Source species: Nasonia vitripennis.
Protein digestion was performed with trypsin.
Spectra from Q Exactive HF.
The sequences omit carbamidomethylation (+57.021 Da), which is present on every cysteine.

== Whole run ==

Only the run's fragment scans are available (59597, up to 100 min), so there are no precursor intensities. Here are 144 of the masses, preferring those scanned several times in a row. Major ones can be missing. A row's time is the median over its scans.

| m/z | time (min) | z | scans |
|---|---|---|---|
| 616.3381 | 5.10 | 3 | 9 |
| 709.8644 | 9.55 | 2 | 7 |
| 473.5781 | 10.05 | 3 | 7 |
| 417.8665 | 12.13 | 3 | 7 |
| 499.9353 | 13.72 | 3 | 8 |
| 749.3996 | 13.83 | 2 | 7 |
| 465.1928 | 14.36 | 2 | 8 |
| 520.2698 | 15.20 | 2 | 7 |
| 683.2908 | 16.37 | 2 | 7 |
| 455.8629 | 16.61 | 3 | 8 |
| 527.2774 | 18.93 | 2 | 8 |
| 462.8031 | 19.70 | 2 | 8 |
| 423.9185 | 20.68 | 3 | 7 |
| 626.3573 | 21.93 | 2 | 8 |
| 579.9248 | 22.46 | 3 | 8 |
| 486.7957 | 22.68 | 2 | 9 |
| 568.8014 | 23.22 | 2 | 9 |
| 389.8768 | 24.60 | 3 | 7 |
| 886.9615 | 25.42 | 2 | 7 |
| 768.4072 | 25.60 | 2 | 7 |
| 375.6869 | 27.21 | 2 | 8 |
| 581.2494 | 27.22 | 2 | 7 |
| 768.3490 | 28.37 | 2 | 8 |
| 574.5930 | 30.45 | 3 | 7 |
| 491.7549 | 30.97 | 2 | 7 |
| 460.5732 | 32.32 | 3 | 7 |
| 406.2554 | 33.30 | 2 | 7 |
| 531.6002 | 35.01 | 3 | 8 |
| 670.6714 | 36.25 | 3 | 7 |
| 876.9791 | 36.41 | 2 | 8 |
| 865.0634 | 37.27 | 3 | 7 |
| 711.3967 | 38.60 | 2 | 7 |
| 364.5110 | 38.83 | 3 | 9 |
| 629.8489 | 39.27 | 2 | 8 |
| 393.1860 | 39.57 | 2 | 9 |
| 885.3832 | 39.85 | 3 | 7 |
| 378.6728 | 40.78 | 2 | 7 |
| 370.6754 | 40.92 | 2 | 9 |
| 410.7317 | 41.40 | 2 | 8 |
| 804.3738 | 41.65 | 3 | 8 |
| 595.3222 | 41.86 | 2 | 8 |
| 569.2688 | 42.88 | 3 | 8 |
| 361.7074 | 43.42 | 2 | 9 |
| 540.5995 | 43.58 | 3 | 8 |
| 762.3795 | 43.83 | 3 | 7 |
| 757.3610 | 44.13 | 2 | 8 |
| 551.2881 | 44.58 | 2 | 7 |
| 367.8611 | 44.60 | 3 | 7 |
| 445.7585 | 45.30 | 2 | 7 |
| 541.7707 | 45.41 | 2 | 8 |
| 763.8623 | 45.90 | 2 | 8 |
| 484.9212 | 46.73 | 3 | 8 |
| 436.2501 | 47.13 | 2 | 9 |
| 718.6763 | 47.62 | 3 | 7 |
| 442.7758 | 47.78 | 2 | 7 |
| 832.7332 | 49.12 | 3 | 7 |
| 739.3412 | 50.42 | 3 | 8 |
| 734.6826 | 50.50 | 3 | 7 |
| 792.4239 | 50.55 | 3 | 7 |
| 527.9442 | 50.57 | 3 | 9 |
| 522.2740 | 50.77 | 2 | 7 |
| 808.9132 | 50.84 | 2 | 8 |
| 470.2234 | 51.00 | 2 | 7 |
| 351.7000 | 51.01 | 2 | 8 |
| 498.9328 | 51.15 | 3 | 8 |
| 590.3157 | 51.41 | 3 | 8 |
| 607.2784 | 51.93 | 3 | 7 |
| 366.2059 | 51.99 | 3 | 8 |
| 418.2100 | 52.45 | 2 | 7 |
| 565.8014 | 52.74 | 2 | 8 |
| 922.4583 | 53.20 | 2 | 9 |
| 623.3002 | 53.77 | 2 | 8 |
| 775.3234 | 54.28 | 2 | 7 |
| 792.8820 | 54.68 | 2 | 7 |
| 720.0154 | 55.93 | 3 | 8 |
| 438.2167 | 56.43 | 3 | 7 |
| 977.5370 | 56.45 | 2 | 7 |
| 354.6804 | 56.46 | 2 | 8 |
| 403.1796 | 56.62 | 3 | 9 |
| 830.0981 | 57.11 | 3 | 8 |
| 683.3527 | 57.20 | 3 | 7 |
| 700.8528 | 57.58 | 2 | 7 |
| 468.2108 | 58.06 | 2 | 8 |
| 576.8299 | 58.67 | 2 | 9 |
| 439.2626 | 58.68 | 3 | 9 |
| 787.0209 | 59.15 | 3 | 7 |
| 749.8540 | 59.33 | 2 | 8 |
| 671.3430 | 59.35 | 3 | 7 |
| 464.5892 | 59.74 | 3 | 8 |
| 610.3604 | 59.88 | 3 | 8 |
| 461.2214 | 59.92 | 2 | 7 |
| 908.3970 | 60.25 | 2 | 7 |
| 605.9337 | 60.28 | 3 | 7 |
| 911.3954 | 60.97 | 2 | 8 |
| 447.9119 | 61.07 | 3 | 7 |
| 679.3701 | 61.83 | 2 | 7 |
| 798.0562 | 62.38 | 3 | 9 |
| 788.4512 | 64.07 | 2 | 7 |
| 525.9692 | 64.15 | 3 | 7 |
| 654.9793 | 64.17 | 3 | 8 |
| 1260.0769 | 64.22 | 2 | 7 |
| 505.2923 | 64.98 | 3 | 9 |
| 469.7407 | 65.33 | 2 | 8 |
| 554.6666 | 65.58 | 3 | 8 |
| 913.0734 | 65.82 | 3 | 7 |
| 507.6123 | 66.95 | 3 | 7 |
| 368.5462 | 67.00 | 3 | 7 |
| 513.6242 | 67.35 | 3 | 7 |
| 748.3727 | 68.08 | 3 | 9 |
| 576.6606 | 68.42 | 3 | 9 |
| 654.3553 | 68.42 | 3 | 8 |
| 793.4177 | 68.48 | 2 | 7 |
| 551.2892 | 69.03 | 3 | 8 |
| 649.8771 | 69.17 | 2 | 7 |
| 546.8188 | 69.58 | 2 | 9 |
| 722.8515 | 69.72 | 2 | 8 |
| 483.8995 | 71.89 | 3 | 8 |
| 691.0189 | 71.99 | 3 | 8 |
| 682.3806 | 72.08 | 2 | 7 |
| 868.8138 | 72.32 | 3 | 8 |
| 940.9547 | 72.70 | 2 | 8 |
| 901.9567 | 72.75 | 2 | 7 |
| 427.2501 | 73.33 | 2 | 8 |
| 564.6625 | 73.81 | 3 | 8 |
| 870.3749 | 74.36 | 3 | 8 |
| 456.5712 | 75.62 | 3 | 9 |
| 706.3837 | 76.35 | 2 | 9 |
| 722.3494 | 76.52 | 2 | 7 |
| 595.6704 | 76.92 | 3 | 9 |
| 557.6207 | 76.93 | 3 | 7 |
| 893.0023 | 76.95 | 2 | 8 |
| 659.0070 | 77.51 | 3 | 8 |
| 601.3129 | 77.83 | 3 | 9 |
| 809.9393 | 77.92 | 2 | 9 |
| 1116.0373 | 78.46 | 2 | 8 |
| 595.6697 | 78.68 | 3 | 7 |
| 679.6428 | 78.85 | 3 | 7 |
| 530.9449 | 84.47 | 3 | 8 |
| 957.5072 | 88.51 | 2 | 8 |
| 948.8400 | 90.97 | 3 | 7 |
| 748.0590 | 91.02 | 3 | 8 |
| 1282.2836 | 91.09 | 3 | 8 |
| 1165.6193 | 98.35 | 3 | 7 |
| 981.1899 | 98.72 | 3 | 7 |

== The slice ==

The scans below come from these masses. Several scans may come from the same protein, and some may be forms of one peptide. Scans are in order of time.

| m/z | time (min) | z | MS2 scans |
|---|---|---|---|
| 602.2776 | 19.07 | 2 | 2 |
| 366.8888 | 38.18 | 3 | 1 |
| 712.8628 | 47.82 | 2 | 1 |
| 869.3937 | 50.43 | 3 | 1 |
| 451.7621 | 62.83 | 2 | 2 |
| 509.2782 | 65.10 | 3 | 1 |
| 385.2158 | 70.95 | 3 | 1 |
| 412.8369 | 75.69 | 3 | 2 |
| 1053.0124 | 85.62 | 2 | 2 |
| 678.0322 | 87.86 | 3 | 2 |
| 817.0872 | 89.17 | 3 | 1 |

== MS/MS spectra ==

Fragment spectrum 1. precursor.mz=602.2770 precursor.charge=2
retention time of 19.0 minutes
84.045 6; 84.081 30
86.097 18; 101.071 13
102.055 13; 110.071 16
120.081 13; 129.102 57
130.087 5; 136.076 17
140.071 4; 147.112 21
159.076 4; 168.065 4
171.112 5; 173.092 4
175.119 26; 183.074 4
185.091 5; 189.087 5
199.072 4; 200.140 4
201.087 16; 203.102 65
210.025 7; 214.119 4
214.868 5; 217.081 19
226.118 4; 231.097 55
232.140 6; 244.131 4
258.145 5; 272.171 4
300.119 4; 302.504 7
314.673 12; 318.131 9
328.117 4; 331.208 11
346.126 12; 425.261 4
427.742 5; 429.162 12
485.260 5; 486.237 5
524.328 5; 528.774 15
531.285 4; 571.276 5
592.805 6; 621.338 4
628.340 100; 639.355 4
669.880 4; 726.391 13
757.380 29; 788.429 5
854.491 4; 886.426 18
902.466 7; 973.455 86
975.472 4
Peak assignments:
y1 175.119
y2 232.140
y3 331.208
y5 531.285
y6 628.340
y6^2 314.673
y7 757.380
y8 886.426
y9 973.455
b2 231.097
b3 318.131
b3-H2O 300.119
b4-H2O 429.162
a2 203.102
AE-CO internal 173.092
AE-H2O internal 183.074
ES-CO internal 189.087
ES-H2O internal 199.072
AE internal 201.087
ES internal 217.081
ESE internal 346.126
E-H2O immonium 84.045
E immonium 102.055
Call: TESEEPAEVGR (confidence 0.99)
From: Cyclic nucleotide-binding domain-containing protein (A0A7M7QIY2)

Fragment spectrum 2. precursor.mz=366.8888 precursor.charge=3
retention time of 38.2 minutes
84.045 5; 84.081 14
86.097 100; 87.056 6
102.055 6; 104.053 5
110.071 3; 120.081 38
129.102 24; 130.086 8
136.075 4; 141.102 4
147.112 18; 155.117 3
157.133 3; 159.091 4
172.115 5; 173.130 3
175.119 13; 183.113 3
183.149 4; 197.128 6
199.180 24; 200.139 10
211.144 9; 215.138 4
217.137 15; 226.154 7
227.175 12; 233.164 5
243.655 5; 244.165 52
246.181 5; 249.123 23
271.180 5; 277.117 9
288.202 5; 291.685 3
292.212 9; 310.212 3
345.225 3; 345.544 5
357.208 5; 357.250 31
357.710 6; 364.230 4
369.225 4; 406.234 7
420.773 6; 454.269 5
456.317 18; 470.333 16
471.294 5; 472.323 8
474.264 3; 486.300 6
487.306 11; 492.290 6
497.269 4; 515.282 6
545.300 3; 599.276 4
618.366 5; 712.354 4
Peak assignments:
y1 147.112
y2 244.165
y3 357.250
y4 471.294
b2 200.139
b5 515.282
y1-H2O 129.102
y1-NH3 130.086
y2-H2O 226.154
y4-NH3 454.269
b2-NH3 183.113
b5-H2O 497.269
K-NH3 immonium 84.081
L/I immonium 86.097
N immonium 87.056
Call: AKLDSLNIPK (confidence 0.99)
From: Uroporphyrinogen decarboxylase (A0A7M7J0D0)

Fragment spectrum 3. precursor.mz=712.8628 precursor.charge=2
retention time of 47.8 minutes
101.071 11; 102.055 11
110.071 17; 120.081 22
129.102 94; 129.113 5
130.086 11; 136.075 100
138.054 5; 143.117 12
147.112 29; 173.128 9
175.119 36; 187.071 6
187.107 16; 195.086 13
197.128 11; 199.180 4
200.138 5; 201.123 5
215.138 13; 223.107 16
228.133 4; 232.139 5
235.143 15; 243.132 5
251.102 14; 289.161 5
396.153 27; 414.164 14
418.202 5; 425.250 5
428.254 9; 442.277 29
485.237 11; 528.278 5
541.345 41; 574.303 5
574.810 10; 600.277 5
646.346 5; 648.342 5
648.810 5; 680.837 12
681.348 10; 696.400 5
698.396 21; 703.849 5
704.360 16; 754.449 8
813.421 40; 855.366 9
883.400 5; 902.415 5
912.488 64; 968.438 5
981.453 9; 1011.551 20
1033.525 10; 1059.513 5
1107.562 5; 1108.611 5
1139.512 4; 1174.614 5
Peak assignments:
y1 175.119
y2 232.139
y4 442.277
y6 698.396
y7 813.421
y8 912.488
y9 1011.551
y10 1174.614
b2 251.102
b3 414.164
y4-NH3 425.250
b3-H2O 396.153
a2 223.107
precursor-H2O^2 703.849
Q immonium 101.071
R immonium 129.113
Y immonium 136.075
Call: YSYVVDQQPIGR (confidence 0.99)
From: G protein-coupled receptor kinase (100122766, A0A7M7HGV5)

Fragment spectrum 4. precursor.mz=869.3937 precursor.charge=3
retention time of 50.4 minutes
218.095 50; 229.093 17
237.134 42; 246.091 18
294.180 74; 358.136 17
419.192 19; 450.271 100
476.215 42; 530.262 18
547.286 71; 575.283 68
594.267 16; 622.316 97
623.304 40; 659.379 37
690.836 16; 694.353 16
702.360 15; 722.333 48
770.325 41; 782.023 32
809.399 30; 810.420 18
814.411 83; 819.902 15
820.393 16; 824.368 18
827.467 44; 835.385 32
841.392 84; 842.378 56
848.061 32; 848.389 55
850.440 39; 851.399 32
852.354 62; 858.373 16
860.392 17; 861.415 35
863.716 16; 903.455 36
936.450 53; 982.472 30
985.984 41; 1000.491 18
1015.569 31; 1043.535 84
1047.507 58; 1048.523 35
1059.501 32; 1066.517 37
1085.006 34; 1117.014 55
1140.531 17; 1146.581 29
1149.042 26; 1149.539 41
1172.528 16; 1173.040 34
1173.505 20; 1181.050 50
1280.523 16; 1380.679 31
Peak assignments: none
Call: not identified

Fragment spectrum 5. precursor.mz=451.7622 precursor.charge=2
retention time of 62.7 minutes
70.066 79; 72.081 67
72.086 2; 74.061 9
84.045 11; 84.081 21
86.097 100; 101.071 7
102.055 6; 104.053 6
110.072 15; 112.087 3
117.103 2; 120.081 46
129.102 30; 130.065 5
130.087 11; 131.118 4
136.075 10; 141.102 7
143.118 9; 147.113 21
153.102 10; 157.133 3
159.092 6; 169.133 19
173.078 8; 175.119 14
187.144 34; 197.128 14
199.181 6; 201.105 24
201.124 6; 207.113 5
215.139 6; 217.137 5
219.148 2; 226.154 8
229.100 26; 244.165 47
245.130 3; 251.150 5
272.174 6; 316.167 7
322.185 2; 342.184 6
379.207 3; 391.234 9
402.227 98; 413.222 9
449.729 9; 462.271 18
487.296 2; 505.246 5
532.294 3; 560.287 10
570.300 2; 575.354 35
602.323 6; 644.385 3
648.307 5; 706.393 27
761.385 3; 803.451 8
Peak assignments:
y1 147.113
y2 244.165
y3 391.234
y4 462.271
y5 575.354
y6 706.393
y7 803.451
y7^2 402.227
b2 197.128
y1-H2O 129.102
y1-NH3 130.087
y2-H2O 226.154
a2 169.133
PM-CO internal 201.105
MI-CO internal 217.137
PM internal 229.100
MI internal 245.130
MIA internal 316.167
PMI internal 342.184
PMIA internal 413.222
PMIAF internal 560.287
P immonium 70.066
V immonium 72.081
K-NH3 immonium 84.081
L/I immonium 86.097
M immonium 104.053
F immonium 120.081
Call: VPMIAFPK (confidence 0.99)
From: Uroporphyrinogen decarboxylase (A0A7M7J0D0)

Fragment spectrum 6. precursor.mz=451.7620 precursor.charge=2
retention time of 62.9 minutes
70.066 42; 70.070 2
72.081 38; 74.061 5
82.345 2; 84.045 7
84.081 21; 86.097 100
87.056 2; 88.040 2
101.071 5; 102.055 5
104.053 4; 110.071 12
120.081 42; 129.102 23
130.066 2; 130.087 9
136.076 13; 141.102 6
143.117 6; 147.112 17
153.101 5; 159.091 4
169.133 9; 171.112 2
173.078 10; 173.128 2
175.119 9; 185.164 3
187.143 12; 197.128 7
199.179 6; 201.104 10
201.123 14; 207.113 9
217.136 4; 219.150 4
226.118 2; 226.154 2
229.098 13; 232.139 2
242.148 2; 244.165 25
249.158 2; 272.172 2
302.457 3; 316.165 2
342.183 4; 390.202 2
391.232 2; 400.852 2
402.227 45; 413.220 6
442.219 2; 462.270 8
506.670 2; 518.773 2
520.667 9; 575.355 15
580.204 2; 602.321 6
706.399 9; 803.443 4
The same precursor as scan 5 and at about the same time. Shared peaks include scan 5's y1, y2, y3, y4, y5, y6, y7 and y7^2.
Peak assignments:
y1 147.112
y2 244.165
y3 391.232
y4 462.270
y5 575.355
y6 706.399
y7 803.443
y7^2 402.227
b2 197.128
y1-H2O 129.102
y1-NH3 130.087
y2-H2O 226.154
a2 169.133
PM-CO internal 201.104
PM internal 229.098
AFP internal 316.165
PMI internal 342.183
PMIA internal 413.220
P immonium 70.066
V immonium 72.081
K-NH3 immonium 84.081
L/I immonium 86.097
M immonium 104.053
F immonium 120.081
Call: VPMIAFPK (confidence 0.99)
From: Uroporphyrinogen decarboxylase (A0A7M7J0D0)

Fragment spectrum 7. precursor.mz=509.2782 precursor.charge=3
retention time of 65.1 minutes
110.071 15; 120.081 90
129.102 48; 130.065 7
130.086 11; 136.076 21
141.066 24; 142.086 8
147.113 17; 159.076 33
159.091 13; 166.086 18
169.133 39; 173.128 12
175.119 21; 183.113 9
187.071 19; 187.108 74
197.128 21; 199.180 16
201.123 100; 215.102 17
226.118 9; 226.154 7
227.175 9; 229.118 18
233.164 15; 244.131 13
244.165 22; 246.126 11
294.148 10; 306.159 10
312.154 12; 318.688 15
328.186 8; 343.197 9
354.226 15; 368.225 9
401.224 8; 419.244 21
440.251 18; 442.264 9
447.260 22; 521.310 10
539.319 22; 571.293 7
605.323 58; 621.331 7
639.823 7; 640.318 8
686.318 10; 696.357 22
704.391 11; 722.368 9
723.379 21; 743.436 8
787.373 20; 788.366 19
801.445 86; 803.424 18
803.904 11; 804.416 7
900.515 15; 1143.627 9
Peak assignments:
y1 175.119
y2 306.159
y3 419.244
y4 605.323
y5 704.391
y6 801.445
y6^2 401.224
y7 900.515
y9 1143.627
y11^3 447.260
b2 187.071
a2 159.076
PVD internal 312.154
VDK internal 343.197
PVDK internal 440.251
VDKV internal 442.264
PVDKV internal 539.319
W immonium 159.091
Call: GEPVDKVPVWIMR (confidence 0.99)
From: Uroporphyrinogen decarboxylase (A0A7M7J0D0)

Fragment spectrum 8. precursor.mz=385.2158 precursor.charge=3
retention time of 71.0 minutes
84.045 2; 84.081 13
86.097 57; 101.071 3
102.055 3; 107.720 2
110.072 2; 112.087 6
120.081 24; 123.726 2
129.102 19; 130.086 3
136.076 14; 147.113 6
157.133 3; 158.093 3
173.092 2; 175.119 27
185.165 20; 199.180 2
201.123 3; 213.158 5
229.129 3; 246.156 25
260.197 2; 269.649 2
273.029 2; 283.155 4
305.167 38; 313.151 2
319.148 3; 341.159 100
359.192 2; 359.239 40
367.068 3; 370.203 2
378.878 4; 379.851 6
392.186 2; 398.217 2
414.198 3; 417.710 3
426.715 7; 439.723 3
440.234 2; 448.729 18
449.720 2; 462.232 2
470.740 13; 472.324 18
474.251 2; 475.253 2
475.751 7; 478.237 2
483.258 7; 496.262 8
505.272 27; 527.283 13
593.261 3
Peak assignments: none
Call: unknown

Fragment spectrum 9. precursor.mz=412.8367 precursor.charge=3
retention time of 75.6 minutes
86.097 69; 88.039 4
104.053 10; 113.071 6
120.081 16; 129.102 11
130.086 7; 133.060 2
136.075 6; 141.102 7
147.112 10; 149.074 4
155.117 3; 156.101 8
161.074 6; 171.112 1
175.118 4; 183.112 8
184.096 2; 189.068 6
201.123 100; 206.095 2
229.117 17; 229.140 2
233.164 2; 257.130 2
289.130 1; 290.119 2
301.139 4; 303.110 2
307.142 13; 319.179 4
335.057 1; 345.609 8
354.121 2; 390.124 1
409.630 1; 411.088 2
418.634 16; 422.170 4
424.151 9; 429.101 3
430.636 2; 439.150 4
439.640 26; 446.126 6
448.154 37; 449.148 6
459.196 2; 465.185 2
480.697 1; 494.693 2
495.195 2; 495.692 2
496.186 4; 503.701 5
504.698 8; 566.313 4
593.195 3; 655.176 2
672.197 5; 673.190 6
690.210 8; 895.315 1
Peak assignments: none
Call: unassigned

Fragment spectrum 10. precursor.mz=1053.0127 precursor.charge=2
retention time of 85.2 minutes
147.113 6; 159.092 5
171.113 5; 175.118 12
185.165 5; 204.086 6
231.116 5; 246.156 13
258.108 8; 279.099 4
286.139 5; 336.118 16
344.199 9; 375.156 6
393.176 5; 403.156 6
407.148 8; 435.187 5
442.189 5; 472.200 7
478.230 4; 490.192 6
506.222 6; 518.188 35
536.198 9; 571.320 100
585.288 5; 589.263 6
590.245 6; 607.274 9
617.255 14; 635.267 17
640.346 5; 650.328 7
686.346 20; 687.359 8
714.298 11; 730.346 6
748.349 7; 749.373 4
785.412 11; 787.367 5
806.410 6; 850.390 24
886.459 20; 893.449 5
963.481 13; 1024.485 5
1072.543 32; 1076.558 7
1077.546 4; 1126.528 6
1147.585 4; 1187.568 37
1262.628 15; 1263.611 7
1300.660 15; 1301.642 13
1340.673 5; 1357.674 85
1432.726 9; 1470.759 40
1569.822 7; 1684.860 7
Peak assignments:
y1 175.118
y2 246.156
y5 571.320
y6 686.346
y7 785.412
y8 886.459
y9 1072.543
y10 1187.568
y11 1300.660
y12 1357.674
y13 1470.759
y14 1569.822
y15 1684.860
b3 258.108
b5 536.198
b6 635.267
b7 748.349
y10-H2O^2 585.288
b4-H2O 403.156
b5-H2O 518.188
b6-H2O 617.255
b7-H2O 730.346
b8-H2O 787.367
a6 607.274
IG internal 171.113
YD internal 279.099
GLD internal 286.139
GYD internal 336.118
GYDV internal 435.187
W immonium 159.092
Call: EAGYDVIGLDWTVDPVEAR (confidence 0.99)
From: Uroporphyrinogen decarboxylase (A0A7M7J0D0)

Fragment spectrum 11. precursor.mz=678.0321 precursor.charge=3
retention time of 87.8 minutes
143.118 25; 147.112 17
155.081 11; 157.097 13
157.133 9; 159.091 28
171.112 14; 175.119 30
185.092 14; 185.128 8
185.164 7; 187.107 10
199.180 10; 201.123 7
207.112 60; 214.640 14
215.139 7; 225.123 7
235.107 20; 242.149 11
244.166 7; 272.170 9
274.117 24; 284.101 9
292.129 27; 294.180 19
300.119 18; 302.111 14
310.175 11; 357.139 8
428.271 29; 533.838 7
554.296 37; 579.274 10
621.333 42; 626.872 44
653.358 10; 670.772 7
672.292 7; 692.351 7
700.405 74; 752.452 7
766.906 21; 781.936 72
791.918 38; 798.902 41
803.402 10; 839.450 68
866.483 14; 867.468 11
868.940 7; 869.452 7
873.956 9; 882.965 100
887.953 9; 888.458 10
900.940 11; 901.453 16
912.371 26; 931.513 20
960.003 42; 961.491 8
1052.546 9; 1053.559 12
Peak assignments:
y1 175.119
y2 272.170
y3 428.271
y3^2 214.640
y9^2 533.838
y11^2 626.872
y12^2 700.405
y13^2 781.936
y14^2 839.450
y15^2 882.965
y16^3 621.333
y17^2 960.003
b2 171.112
y15-H2O^2 873.956
a2 143.118
GP internal 155.081
PS-CO internal 157.097
IA-CO internal 157.133
PS internal 185.092
IA internal 185.128
PSD internal 300.119
GPSD internal 357.139
Call: LGPSDYFGEIALLLDRPR (confidence 0.99)
From: Cyclic nucleotide-binding domain-containing protein (A0A7M7QIY2)

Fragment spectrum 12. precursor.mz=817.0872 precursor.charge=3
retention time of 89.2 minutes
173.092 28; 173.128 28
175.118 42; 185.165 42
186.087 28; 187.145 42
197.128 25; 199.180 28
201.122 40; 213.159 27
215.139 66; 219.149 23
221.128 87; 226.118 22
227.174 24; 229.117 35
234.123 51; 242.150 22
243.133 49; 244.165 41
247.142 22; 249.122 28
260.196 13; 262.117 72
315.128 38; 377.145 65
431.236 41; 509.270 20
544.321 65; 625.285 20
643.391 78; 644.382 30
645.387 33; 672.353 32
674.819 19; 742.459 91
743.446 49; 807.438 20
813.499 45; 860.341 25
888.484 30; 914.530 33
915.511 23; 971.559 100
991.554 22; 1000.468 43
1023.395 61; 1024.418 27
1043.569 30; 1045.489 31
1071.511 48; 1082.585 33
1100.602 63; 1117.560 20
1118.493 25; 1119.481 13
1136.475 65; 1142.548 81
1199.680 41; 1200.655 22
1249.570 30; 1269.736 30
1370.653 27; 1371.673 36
Peak assignments:
y1 175.118
y3 431.236
y4 544.321
y5 643.391
y6 742.459
y7 813.499
y8 914.530
y9 971.559
y10 1100.602
y11 1199.680
b2 186.087
b3 315.128
b8 860.341
b9 1023.395
b10 1136.475
b11 1249.570
y10-H2O 1082.585
b10-H2O 1118.493
b10-NH3 1119.481
Call: QGEPGEDFYIIVEGTAVVLQQR picked at isotope +1 (confidence 0.98)
From: Cyclic nucleotide-binding domain-containing protein (A0A7M7QIY2)

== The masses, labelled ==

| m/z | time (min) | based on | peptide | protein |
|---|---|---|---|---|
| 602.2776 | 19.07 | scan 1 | TESEEPAEVGR | Cyclic nucleotide-binding domain-containing protein (A0A7M7QIY2) |
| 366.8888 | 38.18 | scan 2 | AKLDSLNIPK | Uroporphyrinogen decarboxylase (A0A7M7J0D0) |
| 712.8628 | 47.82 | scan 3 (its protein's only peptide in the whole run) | YSYVVDQQPIGR | G protein-coupled receptor kinase (A0A7M7HGV5) (rests on one peptide) |
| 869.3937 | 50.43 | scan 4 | not assigned | - |
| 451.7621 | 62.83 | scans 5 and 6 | VPMIAFPK | Uroporphyrinogen decarboxylase (A0A7M7J0D0) |
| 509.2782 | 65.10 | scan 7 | GEPVDKVPVWIMR | Uroporphyrinogen decarboxylase (A0A7M7J0D0) |
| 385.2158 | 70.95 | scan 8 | not assigned | - |
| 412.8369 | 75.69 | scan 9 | not assigned | - |
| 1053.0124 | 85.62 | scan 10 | EAGYDVIGLDWTVDPVEAR | Uroporphyrinogen decarboxylase (A0A7M7J0D0) |
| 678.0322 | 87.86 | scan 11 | LGPSDYFGEIALLLDRPR | Cyclic nucleotide-binding domain-containing protein (A0A7M7QIY2) |
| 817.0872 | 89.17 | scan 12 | QGEPGEDFYIIVEGTAVVLQQR picked at isotope +1 | Cyclic nucleotide-binding domain-containing protein (A0A7M7QIY2) |

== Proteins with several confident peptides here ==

- Scans 1, 11 and 12: 3 peptides of Cyclic nucleotide-binding domain-containing protein (A0A7M7QIY2). These scans cover residues 275-325 of its 371 residues.
- Scans 2, 5, 6, 7 and 10: 4 peptides of Uroporphyrinogen decarboxylase (A0A7M7J0D0). These scans cover residues 100-112, 320-337 and 350-368 of its 436 residues.